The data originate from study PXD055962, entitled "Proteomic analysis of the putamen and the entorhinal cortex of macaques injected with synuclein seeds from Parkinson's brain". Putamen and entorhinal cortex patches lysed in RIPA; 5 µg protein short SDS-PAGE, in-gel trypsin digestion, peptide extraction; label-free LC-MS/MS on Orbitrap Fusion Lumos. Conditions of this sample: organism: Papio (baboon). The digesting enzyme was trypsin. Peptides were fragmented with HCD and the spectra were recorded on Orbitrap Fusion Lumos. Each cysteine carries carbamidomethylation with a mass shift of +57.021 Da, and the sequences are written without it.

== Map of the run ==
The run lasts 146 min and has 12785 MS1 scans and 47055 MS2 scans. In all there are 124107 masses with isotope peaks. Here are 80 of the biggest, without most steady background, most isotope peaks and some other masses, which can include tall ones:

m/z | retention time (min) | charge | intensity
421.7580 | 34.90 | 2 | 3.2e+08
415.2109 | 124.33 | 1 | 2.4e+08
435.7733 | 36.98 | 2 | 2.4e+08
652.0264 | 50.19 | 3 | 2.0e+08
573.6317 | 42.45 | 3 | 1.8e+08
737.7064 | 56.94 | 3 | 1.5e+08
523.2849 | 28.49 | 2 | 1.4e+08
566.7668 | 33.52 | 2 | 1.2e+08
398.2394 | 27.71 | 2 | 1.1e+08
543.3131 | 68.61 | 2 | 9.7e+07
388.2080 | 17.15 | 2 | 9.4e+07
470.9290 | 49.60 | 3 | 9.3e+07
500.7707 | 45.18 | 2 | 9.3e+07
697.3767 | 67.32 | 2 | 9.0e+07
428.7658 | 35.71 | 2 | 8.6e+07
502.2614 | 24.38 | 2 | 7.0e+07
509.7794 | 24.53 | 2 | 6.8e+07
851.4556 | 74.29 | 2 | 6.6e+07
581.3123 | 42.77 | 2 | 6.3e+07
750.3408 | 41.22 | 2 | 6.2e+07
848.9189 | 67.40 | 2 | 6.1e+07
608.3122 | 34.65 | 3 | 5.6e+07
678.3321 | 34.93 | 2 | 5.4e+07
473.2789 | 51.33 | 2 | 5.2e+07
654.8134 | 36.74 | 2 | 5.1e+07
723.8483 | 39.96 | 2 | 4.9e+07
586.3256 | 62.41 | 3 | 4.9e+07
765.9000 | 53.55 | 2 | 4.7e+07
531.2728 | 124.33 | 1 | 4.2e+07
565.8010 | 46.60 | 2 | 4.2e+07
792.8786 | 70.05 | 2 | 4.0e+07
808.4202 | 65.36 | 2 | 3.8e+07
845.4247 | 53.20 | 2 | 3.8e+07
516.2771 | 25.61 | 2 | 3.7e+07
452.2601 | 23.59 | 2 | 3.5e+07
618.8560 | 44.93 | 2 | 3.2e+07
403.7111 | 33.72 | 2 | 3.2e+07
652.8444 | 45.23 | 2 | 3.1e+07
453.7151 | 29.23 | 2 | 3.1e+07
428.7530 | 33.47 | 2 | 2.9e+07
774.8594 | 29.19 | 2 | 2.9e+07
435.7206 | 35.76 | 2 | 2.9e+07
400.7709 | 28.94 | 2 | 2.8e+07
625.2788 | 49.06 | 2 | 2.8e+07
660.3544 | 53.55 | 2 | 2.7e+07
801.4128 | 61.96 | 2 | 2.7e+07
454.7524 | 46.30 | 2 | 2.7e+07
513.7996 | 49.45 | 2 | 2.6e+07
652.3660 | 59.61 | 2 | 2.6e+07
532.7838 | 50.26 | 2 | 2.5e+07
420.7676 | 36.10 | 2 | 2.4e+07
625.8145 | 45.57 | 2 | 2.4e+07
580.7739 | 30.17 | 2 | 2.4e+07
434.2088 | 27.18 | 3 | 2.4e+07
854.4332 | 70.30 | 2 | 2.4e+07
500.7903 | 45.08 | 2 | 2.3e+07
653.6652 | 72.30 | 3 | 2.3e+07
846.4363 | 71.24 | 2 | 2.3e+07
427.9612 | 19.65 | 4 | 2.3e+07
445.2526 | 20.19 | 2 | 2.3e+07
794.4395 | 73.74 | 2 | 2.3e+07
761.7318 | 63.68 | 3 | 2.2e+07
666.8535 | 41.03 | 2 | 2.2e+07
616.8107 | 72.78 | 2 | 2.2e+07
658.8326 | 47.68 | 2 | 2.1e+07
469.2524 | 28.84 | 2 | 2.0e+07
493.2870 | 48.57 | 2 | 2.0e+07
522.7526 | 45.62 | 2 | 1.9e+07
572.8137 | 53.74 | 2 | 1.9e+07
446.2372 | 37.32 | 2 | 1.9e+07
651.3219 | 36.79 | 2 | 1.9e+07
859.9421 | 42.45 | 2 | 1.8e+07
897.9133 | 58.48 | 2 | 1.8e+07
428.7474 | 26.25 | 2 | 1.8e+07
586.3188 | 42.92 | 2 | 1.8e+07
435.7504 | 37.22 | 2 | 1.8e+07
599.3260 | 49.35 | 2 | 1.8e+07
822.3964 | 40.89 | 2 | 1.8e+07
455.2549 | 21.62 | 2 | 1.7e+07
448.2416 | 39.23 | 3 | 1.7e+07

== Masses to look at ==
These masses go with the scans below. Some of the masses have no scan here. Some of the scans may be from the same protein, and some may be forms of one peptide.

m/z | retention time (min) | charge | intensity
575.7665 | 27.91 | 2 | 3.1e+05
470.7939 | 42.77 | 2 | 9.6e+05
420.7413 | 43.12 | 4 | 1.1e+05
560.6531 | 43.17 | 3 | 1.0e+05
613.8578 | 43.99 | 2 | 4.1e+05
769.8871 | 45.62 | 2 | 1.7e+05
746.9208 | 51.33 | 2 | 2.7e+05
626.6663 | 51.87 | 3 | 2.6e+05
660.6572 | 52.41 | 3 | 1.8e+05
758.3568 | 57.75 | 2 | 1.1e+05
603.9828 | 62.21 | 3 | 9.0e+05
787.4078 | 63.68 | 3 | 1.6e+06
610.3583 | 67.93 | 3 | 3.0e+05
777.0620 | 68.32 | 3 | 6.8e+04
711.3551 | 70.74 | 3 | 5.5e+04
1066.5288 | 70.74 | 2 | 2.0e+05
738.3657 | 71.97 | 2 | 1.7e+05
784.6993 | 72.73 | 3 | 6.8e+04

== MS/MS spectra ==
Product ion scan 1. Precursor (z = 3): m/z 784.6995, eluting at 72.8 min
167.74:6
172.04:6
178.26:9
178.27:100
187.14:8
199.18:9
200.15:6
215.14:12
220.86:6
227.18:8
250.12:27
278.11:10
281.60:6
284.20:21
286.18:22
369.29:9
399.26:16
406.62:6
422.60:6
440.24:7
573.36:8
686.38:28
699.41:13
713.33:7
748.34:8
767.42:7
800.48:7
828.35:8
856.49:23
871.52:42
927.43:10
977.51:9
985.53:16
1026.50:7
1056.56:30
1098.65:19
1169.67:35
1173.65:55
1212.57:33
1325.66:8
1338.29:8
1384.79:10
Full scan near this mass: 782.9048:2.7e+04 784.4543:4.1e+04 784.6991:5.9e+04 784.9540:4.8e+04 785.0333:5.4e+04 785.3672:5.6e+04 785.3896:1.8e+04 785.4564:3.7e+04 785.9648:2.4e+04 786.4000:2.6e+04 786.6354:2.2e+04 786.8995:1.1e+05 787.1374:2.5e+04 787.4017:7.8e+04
Assignments:
| m/z | ion |
|---|---|
| 440.24 | y3 +HQR |
| 713.33 | y6 +SAD |
| 828.35 | y7 +D |
| 927.43 | y8 +V |
| 1026.50 | y9 +V |
| 1212.57 | y10 +W |
| 1325.66 | y11 +I |
| 278.11 | b2 +NY |
| 250.12 | a2 |
Interpretation: NYFESTDGLIWVVDSADHQR
Confidence in the match: strong, 90%
Could also be: nothing close
Source protein: ADP-ribosylation factor-like protein 2 (ARL2, A0A096N6Q0, Papio anubis)
Another precursor seems to contribute: LASQANIAQVLAELK/2 at m/z 784.95, with y5 573.36, y7 800.48, y8 871.52, y10 1098.65

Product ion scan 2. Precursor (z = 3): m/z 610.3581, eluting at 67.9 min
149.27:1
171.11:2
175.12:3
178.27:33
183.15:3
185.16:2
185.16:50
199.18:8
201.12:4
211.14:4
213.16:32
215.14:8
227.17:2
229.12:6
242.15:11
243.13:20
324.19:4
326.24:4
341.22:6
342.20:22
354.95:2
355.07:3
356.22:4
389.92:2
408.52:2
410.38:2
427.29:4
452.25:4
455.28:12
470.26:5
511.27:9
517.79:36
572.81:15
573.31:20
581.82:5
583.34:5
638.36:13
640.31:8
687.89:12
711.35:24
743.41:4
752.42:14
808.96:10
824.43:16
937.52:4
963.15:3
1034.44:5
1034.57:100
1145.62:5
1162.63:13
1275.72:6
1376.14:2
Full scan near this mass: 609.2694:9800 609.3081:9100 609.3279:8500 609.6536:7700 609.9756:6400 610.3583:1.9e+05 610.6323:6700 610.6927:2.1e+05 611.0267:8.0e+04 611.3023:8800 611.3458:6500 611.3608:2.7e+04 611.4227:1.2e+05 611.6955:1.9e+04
Assignments:
| m/z | ion |
|---|---|
| 175.12 | y1 +R |
| 511.27 | y4 +HQA |
| 640.31 | y5 +E |
| 711.35 | y6 +A |
| 824.43 | y7 +I |
| 937.52 | y8 +L |
| 1034.57 | y9 +P |
| 517.79 | y9²⁺ |
| 1162.63 | y10 +Q |
| 581.82 | y10²⁺ |
| 1275.72 | y11 +L |
| 638.36 | y11²⁺ |
| 687.89 | y12²⁺ +V |
| 752.42 | y13²⁺ +E |
| 808.96 | y14²⁺ +I |
| 213.16 | b2 +VL |
| 326.24 | b3 +I |
| 455.28 | b4 +E |
| 572.81 | y10-H2O²⁺ |
| 573.31 | y10-NH3²⁺ |
| 743.41 | y13-H2O²⁺ |
| 185.16 | a2 |
| 427.29 | a4 |
| 183.15 | internal PL-CO |
| 199.18 | internal LI-CO |
| 201.12 | internal EV-CO |
| 211.14 | internal PL |
| 215.14 | internal IE-CO |
| 227.17 | internal LI |
| 229.12 | internal EV |
| 242.15 | internal LQ |
| 243.13 | internal IE |
| 324.19 | internal IEV-H2O |
| 341.22 | internal VLQ |
| 342.20 | internal IEV |
| 356.22 | internal LIE |
| 470.26 | internal EVLQ |
Interpretation: VLIEVLQPLIAEHQAR
Confidence in the match: very strong, 99%
Could also be: nothing close
Source protein: Tryptophan--tRNA ligase, cytoplasmic (WARS1, A0A096NJR9, Papio anubis)

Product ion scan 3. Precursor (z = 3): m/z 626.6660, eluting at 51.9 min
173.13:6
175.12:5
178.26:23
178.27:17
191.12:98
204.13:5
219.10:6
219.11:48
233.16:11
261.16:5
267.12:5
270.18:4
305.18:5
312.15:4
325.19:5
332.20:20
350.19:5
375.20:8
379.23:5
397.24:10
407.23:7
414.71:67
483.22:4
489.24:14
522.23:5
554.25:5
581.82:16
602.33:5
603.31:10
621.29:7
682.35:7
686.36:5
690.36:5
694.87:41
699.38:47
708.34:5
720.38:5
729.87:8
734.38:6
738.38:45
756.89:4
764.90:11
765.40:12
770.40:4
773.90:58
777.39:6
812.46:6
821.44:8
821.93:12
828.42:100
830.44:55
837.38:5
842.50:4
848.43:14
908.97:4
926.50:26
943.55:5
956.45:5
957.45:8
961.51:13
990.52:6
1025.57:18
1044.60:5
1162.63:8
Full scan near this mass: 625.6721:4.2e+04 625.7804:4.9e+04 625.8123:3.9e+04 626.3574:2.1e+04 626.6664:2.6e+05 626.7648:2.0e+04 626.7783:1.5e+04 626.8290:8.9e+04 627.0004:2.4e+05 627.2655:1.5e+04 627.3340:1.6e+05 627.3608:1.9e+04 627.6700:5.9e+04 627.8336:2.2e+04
Assignments:
| m/z | ion |
|---|---|
| 204.13 | y2 +GK |
| 375.20 | y4 +GN |
| 489.24 | y5 +N |
| 602.33 | y6 +I |
| 699.38 | y7 +P |
| 350.19 | y7²⁺ |
| 812.46 | y8 +L |
| 926.50 | y9 +N |
| 1025.57 | y10 +V |
| 1162.63 | y11 +H |
| 581.82 | y11²⁺ |
| 694.87 | y13²⁺ +PE |
| 738.38 | y14²⁺ +S |
| 773.90 | y15²⁺ +A |
| 830.44 | y16²⁺ +L |
| 219.11 | b2 +AF |
| 332.20 | b3 +L |
| 682.35 | y7-NH3 |
| 686.36 | y13-NH3²⁺ |
| 729.87 | y14-NH3²⁺ |
| 764.90 | y15-H2O²⁺ |
| 821.44 | y16-H2O²⁺ |
| 821.93 | y16-NH3²⁺ |
| 191.12 | a2 |
| 233.16 | internal FL-CO |
| 261.16 | internal FL |
| 325.19 | internal NLP |
| 690.36 | internal PEHVNL |
| 765.40 | y15-H2O²⁺ M+1 |
Interpretation: AFLASPEHVNLPINGNGK
Confidence in the match: very strong, 99%
Could also be: nothing close
Source protein: Glutathione S-transferase (GSTP1, A0A2I3M2F5, Papio anubis)

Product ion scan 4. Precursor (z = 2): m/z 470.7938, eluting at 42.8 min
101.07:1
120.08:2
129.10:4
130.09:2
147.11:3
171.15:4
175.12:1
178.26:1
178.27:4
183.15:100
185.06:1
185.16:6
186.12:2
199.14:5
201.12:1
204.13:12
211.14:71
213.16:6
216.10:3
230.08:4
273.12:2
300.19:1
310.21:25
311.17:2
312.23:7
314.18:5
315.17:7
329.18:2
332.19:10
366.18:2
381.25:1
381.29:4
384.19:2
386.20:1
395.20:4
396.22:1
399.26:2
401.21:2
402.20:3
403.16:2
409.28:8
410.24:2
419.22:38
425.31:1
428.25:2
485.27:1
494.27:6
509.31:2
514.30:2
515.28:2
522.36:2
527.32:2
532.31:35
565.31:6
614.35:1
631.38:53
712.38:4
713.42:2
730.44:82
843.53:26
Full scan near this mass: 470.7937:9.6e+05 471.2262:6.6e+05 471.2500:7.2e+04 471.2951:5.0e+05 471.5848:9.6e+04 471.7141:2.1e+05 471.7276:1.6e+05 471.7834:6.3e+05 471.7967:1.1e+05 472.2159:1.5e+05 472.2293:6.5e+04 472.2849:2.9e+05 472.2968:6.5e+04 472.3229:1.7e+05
Assignments: -
Interpretation: no reliable match

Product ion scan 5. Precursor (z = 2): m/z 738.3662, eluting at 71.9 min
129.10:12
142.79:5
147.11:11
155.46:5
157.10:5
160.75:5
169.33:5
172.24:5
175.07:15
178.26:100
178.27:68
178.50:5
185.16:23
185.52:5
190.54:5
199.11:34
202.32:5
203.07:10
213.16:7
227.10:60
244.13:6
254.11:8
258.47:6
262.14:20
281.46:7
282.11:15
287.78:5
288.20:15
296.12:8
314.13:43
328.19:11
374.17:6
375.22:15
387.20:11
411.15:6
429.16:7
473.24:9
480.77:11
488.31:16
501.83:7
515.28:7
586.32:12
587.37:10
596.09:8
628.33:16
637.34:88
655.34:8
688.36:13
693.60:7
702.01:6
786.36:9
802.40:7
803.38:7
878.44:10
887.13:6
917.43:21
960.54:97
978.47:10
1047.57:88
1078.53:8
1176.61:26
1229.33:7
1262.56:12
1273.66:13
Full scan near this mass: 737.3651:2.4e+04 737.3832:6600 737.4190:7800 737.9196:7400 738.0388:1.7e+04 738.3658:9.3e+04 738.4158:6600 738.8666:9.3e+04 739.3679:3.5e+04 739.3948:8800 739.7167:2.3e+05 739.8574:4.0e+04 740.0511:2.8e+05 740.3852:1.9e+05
Assignments:
| m/z | ion |
|---|---|
| 147.11 | y1 +K |
| 262.14 | y2 +D |
| 375.22 | y3 +I |
| 488.31 | y4 +I |
| 587.37 | y5 +V |
| 960.54 | y8 +PFE |
| 480.77 | y8²⁺ |
| 1047.57 | y9 +S |
| 1176.61 | y10 +E |
| 1273.66 | y11 +P |
| 637.34 | y11²⁺ |
| 203.07 | b2 +DS |
| 429.16 | b4 +PE |
| 129.10 | y1-H2O |
| 244.13 | y2-H2O |
| 515.28 | y9-H2O²⁺ |
| 628.33 | y11-H2O²⁺ |
| 282.11 | b3-H2O |
| 411.15 | b4-H2O |
| 175.07 | a2 |
| 185.16 | internal VI-CO |
| 199.11 | internal PE-CO |
| 213.16 | internal VI |
| 227.10 | internal PE |
| 296.12 | internal SPE-H2O |
| 314.13 | internal SPE |
| 374.17 | internal PFE |
| 473.24 | internal PFEV |
| 586.32 | internal PFEVI |
Interpretation: DSPESPFEVIIDK
Confidence in the match: very strong, 99%
Could also be: nothing close
Source protein: Reticulon (RTN3, A0A2I3LIZ9, Papio anubis)

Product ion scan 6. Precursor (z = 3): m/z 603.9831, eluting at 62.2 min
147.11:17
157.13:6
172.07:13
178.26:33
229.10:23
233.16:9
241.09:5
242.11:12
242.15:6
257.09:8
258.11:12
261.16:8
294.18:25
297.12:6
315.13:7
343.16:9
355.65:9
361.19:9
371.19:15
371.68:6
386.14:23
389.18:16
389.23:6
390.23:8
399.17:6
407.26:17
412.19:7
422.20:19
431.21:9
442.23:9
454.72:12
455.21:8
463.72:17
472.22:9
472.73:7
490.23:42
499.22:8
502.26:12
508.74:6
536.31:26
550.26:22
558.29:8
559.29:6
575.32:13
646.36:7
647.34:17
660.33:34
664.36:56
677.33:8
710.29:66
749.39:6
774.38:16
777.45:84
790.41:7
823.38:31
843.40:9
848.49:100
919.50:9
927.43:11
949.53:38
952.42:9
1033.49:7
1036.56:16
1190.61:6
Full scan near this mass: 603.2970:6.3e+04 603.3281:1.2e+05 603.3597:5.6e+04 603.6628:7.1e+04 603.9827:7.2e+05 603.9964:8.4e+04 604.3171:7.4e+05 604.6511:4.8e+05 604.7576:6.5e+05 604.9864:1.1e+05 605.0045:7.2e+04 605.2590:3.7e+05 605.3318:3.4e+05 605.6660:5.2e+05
Assignments:
| m/z | ion |
|---|---|
| 147.11 | y1 +K |
| 949.53 | y8 |
| 1036.56 | y9 +S |
| 774.38 | b8 |
| 431.21 | b9²⁺ +S |
| 843.40 | b9-H2O |
| 422.20 | b9-H2O²⁺ |
Interpretation: KGAPGESFSKDPYVLSK
Confidence in the match: weak, 60%
Could also be: nothing close
Source protein: HIVEP zinc finger 2 (HIVEP2, A0A096NLH4, Papio anubis), if the peptide is right
Another precursor seems to contribute: VAHALAEGLGVIACIGEK/3 at m/z 603.33, with y6 677.33, b8 749.39, y7 790.41, b10 919.50

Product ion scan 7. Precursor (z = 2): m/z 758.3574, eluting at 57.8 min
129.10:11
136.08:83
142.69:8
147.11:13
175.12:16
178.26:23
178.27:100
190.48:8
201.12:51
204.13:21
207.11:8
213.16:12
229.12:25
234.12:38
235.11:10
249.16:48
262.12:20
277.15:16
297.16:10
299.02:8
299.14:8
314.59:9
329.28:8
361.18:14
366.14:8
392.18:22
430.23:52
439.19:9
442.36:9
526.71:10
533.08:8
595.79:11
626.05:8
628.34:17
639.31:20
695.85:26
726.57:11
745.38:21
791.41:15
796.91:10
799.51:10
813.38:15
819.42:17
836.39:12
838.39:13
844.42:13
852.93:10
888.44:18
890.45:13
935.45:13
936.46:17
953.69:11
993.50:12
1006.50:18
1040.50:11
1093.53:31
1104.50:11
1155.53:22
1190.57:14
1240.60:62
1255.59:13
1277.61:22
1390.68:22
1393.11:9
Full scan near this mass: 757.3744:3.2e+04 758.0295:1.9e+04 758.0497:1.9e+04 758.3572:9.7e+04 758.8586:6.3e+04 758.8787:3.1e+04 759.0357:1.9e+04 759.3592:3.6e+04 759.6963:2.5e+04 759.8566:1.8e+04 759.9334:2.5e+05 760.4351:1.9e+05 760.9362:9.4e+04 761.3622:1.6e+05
Assignments:
| m/z | ion |
|---|---|
| 147.11 | y1 +K |
| 204.13 | y2 +G |
| 430.23 | y4 +PE |
| 813.38 | y7 +YGY |
| 1040.50 | y9 +NL |
| 1155.53 | y10 +D |
| 262.12 | b2 +NF |
| 361.18 | b3 +V |
| 129.10 | y1-H2O |
| 234.12 | a2 |
| 136.08 | immonium Y |
Interpretation: NFVDNLYGYPEGK
Confidence in the match: very strong, 99%
Could also be: nothing close
Source protein: Neuroligin 3 (NLGN3, A0A8I5NR63, Papio anubis)

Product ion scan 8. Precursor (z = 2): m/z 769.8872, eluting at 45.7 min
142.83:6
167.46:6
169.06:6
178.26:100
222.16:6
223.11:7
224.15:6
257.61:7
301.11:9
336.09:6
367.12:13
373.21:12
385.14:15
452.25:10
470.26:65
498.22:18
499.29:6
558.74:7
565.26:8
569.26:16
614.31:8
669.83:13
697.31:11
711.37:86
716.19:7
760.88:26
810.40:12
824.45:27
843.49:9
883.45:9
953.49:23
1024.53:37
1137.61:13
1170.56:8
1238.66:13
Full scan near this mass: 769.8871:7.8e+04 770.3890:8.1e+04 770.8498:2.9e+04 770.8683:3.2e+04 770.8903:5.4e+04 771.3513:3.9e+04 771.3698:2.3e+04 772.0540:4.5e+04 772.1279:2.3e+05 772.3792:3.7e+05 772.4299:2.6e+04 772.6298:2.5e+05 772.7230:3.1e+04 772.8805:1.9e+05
Assignments:
| m/z | ion |
|---|---|
| 373.21 | y3 +PEK |
| 470.26 | y4 +P |
| 614.31 | y6 +GS |
| 711.37 | y7 +P |
| 824.45 | y8 +L |
| 953.49 | y9 +E |
| 1024.53 | y10 +A |
| 1137.61 | y11 +L |
| 1238.66 | y12 +T |
| 301.11 | b3 +QGD |
| 452.25 | y4-H2O |
| 169.06 | b2-NH3 |
| 385.14 | b4-NH3 |
| 498.22 | b5-NH3 |
| 569.26 | b6-NH3 |
| 697.31 | b7-H2O |
| 810.40 | b8-H2O |
| 760.88 | precursor-H2O²⁺ |
| 565.26 | internal PGSPPE |
Interpretation: QGDTLAELPGSPPEK
Confidence in the match: very strong, 99%
Could also be: nothing close
Source protein: Reticulon (RTN3, A0A2I3LIZ9, Papio anubis)

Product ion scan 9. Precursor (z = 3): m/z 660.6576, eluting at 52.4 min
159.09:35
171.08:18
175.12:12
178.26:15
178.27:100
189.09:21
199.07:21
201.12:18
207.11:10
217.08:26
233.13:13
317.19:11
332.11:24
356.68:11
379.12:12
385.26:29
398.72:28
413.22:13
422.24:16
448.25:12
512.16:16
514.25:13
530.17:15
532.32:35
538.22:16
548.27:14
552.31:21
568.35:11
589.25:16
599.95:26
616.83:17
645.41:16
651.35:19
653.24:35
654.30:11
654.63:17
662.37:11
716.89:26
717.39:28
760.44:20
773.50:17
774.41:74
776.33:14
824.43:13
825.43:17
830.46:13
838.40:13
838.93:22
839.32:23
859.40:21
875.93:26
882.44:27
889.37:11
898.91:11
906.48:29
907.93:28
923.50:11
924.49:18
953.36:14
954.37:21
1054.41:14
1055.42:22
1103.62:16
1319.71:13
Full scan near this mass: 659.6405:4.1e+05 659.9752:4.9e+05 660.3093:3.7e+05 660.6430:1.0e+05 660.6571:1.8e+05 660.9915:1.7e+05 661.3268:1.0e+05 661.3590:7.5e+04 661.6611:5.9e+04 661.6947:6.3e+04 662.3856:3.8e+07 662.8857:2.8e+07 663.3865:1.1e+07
Assignments:
| m/z | ion |
|---|---|
| 175.12 | y1 +R |
| 385.26 | y3 +PL |
| 532.32 | y4 +F |
| 645.41 | y5 +L |
| 773.50 | y6 +K |
| 1103.62 | y9 +TND |
| 552.31 | y9²⁺ |
| 616.83 | y10²⁺ +E |
| 716.89 | y12²⁺ +IS |
| 774.41 | y13²⁺ +D |
| 838.93 | y14²⁺ +E |
| 882.44 | y15²⁺ +S |
| 217.08 | b2 +ES |
| 651.35 | y11-H2O²⁺ |
| 199.07 | b2-H2O |
| 530.17 | b5-H2O |
| 189.09 | a2 |
| 332.11 | internal SED |
| 717.39 | y12²⁺ M+1 |
Interpretation: ESSEDISETNDKLFPLR
Confidence in the match: very strong, 99%
Could also be: nothing close
Source protein: Reticulon (RTN3, A0A2I3LIZ9, Papio anubis)

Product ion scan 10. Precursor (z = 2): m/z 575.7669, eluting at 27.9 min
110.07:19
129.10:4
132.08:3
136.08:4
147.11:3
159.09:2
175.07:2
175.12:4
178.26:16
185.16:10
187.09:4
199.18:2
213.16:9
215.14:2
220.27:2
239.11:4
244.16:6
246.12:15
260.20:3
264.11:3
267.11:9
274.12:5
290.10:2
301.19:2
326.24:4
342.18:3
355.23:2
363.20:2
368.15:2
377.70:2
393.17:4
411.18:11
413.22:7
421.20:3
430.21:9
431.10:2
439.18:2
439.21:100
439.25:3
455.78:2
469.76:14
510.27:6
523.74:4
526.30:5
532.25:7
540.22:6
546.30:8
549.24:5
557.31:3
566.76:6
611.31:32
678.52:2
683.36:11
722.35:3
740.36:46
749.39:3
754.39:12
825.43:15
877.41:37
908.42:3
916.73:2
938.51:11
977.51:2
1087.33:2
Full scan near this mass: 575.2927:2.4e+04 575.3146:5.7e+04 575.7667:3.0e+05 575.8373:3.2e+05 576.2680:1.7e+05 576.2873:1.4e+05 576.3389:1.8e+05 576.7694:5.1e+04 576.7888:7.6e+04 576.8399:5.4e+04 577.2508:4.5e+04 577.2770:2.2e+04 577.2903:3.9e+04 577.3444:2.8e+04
Assignments:
| m/z | ion |
|---|---|
| 175.12 | y1 +R |
| 363.20 | y3 +TS |
| 510.27 | y4 +F |
| 611.31 | y5 +T |
| 740.36 | y6 +E |
| 877.41 | y7 +H |
| 439.21 | y7²⁺ |
| 532.25 | y8²⁺ +W |
| 274.12 | b2 +SW |
| 411.18 | b3 +H |
| 540.22 | b4 +E |
| 722.35 | y6-H2O |
| 430.21 | y7-H2O²⁺ |
| 523.74 | y8-NH3²⁺ |
| 393.17 | b3-H2O |
| 246.12 | a2 |
| 566.76 | precursor-H2O²⁺ |
| 239.11 | internal HE-CO |
| 267.11 | internal HE |
| 368.15 | internal HET |
| 110.07 | immonium H |
| 159.09 | immonium W |
Interpretation: SWHETFTSR
Confidence in the match: very strong, 99%
Could also be: nothing close
Source protein: a variant or close relative of ATP synthase peripheral stalk subunit d, mitochondrial (A0A096NEG4, Papio anubis)
Another precursor seems to contribute: VLIAAHGNSLR/2 at m/z 575.84, with b2 213.16, b3 326.24, y5 546.30, y6 683.36, y7 754.39, y8 825.43, y9 938.51

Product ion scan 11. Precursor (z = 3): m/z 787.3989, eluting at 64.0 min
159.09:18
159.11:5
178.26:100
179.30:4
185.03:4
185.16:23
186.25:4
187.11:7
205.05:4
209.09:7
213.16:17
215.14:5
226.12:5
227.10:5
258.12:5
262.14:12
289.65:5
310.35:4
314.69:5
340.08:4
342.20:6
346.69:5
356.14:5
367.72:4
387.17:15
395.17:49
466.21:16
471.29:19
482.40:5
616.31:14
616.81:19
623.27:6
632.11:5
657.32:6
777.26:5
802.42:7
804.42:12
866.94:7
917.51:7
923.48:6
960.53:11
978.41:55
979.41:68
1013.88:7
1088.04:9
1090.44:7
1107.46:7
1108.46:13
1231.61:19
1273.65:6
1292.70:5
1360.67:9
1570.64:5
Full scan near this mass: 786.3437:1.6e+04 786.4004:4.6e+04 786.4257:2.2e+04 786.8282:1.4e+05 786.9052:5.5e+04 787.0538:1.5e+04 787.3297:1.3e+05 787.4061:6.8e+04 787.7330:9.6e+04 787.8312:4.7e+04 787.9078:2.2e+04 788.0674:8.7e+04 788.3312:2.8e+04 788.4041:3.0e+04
Relative to scan 5, this peptide measures about 884.46 Da heavier. Recurring here: scan 5's y2, y8 and y11.
Assignments:
| m/z | ion |
|---|---|
| 262.14 | y2 +DK |
| 960.53 | y8 |
| 1273.65 | y11 +PES |
| 802.42 | y14²⁺ +KDS |
| 866.94 | y15²⁺ +E |
| 923.48 | y16²⁺ +I |
| 187.11 | b2 +VS |
| 657.32 | b13²⁺ |
| 226.12 | b3-H2O |
| 159.11 | a2 |
Interpretation: VSGDGVIEKDSPESPFEVIIDK
Confidence in the match: strong, 90%
Could also be: nothing close
Source protein: Reticulon (RTN3, A0A2I3LIZ9, Papio anubis)

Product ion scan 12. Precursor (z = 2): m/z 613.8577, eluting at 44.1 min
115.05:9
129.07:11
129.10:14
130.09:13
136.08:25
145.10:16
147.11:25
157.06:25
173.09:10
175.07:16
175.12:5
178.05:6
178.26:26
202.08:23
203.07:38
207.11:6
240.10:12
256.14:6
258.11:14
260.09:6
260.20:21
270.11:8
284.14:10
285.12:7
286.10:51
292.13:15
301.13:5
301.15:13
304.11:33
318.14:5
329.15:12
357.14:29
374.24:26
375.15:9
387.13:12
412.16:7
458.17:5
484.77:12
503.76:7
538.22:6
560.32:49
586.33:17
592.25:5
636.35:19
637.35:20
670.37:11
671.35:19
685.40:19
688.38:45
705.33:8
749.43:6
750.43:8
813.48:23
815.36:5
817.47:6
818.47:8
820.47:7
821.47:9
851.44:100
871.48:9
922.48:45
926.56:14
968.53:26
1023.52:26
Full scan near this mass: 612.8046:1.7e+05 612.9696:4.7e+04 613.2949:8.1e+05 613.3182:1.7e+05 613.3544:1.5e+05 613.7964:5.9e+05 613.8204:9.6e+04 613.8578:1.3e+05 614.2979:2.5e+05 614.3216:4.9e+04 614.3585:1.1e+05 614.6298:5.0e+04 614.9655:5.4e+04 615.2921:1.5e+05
Assignments:
| m/z | ion |
|---|---|
| 147.11 | y1 +K |
| 813.48 | y8 |
| 926.56 | y9 +L |
| 202.08 | b2 +SN |
| 301.15 | b3 +V |
| 129.10 | y1-H2O |
| 130.09 | y1-NH3 |
Interpretation: SNVLGSQPILAK
Confidence in the match: strong, 90%
Could also be: nothing close
Source protein: Reticulon (RTN3, A0A2I3LIZ9, Papio anubis)
Another precursor seems to contribute: SDTAYQWNLK/2 at m/z 613.30, with b2 203.07, y2 260.20, b3 304.11, y3 374.24, b4 375.15, b5 538.22, y4 560.32, y5 688.38, y6 851.44, y7 922.48, y8 1023.52

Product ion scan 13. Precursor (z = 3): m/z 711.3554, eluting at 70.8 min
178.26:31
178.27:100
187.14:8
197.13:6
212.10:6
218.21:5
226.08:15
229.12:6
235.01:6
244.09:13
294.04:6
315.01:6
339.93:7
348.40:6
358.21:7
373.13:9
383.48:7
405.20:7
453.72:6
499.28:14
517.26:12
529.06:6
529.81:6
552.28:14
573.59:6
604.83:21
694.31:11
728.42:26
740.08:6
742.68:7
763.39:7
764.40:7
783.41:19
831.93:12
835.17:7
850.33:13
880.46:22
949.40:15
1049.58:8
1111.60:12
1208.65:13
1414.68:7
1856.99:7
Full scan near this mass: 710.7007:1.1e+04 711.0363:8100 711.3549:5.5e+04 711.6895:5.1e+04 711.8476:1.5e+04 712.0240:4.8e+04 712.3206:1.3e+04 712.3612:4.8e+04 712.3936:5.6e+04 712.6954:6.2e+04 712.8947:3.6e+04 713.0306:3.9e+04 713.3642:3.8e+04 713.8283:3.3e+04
Assignments:
| m/z | ion |
|---|---|
| 405.20 | y3 +EEK |
| 728.42 | y6 +PLL |
| 499.28 | y9²⁺ +PTA |
| 1111.60 | y11 +GG |
| 1208.65 | y12 +P |
| 604.83 | y12²⁺ |
| 783.41 | y15²⁺ +PPY |
| 831.93 | y16²⁺ +P |
| 880.46 | y17²⁺ +P |
| 244.09 | b2 +[Acetyl]-SN |
| 373.13 | b3 +E |
| 226.08 | b2-H2O |
| 212.10 | internal PGG |
| 552.28 | internal PPPPY |
Interpretation: [Acetyl]-SNEPPPPYPGGPTAPLLEEK
Confidence in the match: strong, 90%
Could also be: nothing close
Source protein: Cell death-inducing p53-target protein 1 (CDIP1, A0A096NLF3, Papio anubis)

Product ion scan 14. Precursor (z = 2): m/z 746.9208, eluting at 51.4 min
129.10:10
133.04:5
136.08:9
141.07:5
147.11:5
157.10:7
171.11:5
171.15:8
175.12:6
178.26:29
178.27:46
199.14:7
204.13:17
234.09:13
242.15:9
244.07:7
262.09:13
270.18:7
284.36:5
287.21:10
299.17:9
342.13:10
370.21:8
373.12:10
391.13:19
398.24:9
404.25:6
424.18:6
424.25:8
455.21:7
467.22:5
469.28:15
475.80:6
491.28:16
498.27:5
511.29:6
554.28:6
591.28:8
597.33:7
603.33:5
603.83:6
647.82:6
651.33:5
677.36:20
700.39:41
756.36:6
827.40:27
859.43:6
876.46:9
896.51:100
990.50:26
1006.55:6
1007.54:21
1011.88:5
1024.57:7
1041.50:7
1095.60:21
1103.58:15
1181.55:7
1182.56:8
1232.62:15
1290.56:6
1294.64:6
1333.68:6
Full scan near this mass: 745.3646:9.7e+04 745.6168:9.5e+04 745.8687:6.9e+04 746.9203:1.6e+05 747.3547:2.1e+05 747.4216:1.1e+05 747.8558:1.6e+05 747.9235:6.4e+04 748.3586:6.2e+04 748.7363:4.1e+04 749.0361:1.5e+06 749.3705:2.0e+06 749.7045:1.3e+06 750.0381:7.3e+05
Assignments:
| m/z | ion |
|---|---|
| 147.11 | y1 +K |
| 603.33 | y5 |
| 700.39 | y6 +P |
| 896.51 | y8 +PV |
| 1024.57 | y9 +Q |
| 1095.60 | y10 +A |
| 157.10 | b2 +VG |
| 270.18 | b3 +L |
| 398.24 | b4 +Q |
| 469.28 | b5 +A |
| 597.33 | b6 +Q |
| 1006.55 | y9-H2O |
| 1007.54 | y9-NH3 |
| 677.36 | b7-NH3 |
| 129.10 | a2 |
| 299.17 | internal GLQ |
| 342.13 | internal PDE |
| 370.21 | internal GLQA |
| 455.21 | internal PDEI |
| 554.28 | internal PDEIV |
| 651.33 | internal PVPDEI |
Interpretation: VGLQAQPVPDEIVK
Confidence in the match: very strong, 99%
Could also be: nothing close
Source protein: Ankyrin 3 (ANK3, A0A2I3NH47, Papio anubis)
Another precursor seems to contribute: CTELNQAWSSLGK/2 at m/z 747.35, with y2 204.13, b2 262.09, b3 391.13, y4 404.25, y5 491.28, y8 876.46, y9 990.50, y10 1103.58, y11 1232.62, y12 1333.68

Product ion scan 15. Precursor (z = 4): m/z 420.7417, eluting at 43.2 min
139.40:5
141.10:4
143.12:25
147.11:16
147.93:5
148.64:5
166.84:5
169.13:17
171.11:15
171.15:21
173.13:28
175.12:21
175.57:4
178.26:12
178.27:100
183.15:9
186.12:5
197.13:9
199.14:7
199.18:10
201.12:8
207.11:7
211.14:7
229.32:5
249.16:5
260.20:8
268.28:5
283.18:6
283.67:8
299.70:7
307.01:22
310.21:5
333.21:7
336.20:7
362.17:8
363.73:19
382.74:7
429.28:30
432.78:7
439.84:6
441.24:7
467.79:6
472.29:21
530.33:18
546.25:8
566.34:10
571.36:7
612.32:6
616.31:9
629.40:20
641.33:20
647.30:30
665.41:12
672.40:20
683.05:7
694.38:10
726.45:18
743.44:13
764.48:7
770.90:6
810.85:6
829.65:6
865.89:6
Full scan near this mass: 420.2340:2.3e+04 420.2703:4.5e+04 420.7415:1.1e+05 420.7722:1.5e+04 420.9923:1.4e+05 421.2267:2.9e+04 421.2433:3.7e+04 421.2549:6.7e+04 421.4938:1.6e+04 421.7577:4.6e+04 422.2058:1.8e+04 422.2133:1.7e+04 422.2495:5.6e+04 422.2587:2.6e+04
Assignments:
| m/z | ion |
|---|---|
| 147.11 | y1 +K |
| 429.28 | y4 +PGK |
| 566.34 | y5 +H |
| 283.67 | y5²⁺ |
| 665.41 | y6 +V |
| 333.21 | y6²⁺ |
| 764.48 | y7 +V |
| 382.74 | y7²⁺ |
| 467.79 | y9²⁺ +AV |
| 362.17 | b3 +TPY |
| 647.30 | b6 +LGD |
| 171.11 | a2 |
| 283.18 | internal PGK |
| 336.20 | internal VVH |
| 546.25 | internal PYLGD |
Interpretation: TPYLGDVAVVVHPGKK
Confidence in the match: very strong, 99%
Could also be: nothing close
Source protein: Dihydropyrimidinase-related protein 5 (DPYSL5, A0A096NYQ5, Papio anubis)
Another precursor seems to contribute: IPVIIER/2 at m/z 420.27, with y1 175.12, b2 211.14, b3 310.21, y4 530.33, y5 629.40, y6 726.45

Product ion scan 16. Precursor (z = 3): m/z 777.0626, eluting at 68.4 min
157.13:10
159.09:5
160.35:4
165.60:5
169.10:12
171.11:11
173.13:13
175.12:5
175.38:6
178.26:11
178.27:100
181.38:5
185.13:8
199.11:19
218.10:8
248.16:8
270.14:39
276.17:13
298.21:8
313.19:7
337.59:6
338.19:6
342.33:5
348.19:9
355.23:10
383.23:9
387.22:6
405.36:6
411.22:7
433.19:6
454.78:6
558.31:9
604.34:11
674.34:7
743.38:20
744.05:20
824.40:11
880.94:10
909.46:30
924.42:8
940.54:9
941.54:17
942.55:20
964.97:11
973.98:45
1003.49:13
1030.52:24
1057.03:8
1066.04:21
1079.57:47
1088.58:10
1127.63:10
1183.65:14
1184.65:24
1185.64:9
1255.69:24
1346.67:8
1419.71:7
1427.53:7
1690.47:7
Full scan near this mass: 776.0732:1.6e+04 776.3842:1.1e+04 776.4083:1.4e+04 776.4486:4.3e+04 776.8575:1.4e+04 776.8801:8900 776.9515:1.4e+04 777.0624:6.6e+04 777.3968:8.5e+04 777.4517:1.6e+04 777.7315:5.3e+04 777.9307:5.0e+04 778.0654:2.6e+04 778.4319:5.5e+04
Assignments:
| m/z | ion |
|---|---|
| 248.16 | y2 +TK |
| 1088.58 | y9 |
| 1346.67 | y11 +EE |
| 824.40 | y14²⁺ +TEA |
| 880.94 | y15²⁺ +L |
| 909.46 | y16²⁺ +G |
| 973.98 | y17²⁺ +E |
| 1030.52 | y18²⁺ +I |
| 1066.04 | y19²⁺ +A |
| 743.38 | y20³⁺ +P |
| 199.11 | b2 +TP |
| 270.14 | b3 +A |
| 383.23 | b4 +I |
| 941.54 | y8-H2O |
| 964.97 | y17-H2O²⁺ |
| 1057.03 | y19-H2O²⁺ |
| 171.11 | a2 |
| 355.23 | a4 |
| 411.22 | internal PAIE |
| 942.55 | y8-H2O M+1 |
Interpretation: TPAIEGLTEAEEEELRAELTK
Confidence in the match: strong, 90%
Could also be: nothing close
Source protein: TPD52 like 2 (TPD52L2, A0A8I5NU52, Papio anubis)

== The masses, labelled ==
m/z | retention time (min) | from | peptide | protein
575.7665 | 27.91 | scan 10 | SWHETFTSR | a variant or close relative of ATP synthase peripheral stalk subunit d, mitochondrial (A0A096NEG4)
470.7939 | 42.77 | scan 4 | unknown | -
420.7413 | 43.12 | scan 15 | TPYLGDVAVVVHPGKK | DPYSL5
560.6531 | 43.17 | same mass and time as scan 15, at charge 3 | TPYLGDVAVVVHPGKK | DPYSL5
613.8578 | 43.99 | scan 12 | SNVLGSQPILAK | RTN3
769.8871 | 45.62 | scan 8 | QGDTLAELPGSPPEK | RTN3
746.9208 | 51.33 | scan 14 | VGLQAQPVPDEIVK | ANK3
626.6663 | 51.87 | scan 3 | AFLASPEHVNLPINGNGK | GSTP1
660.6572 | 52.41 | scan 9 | ESSEDISETNDKLFPLR | RTN3
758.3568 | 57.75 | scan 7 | NFVDNLYGYPEGK | NLGN3
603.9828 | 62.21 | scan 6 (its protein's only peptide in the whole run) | KGAPGESFSKDPYVLSK (uncertain) | HIVEP2, if the peptide is right (rests on one peptide)
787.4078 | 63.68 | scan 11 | VSGDGVIEKDSPESPFEVIIDK | RTN3
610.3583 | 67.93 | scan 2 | VLIEVLQPLIAEHQAR | WARS1
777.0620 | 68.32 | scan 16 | TPAIEGLTEAEEEELRAELTK | TPD52L2
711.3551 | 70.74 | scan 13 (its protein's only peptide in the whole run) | [Acetyl]-SNEPPPPYPGGPTAPLLEEK | CDIP1 (rests on one peptide)
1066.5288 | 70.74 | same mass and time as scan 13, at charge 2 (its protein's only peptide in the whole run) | [Acetyl]-SNEPPPPYPGGPTAPLLEEK | CDIP1 (rests on one peptide)
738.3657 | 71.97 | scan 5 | DSPESPFEVIIDK | RTN3
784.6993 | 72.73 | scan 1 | NYFESTDGLIWVVDSADHQR | ARL2

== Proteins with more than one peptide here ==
- Scans 5, 8, 9, 11 and 12: 5 peptides of Reticulon (RTN3, A0A2I3LIZ9, Papio anubis). These scans cover residues 105-116, 233-254, 282-298 and 443-457 of its 1030 residues.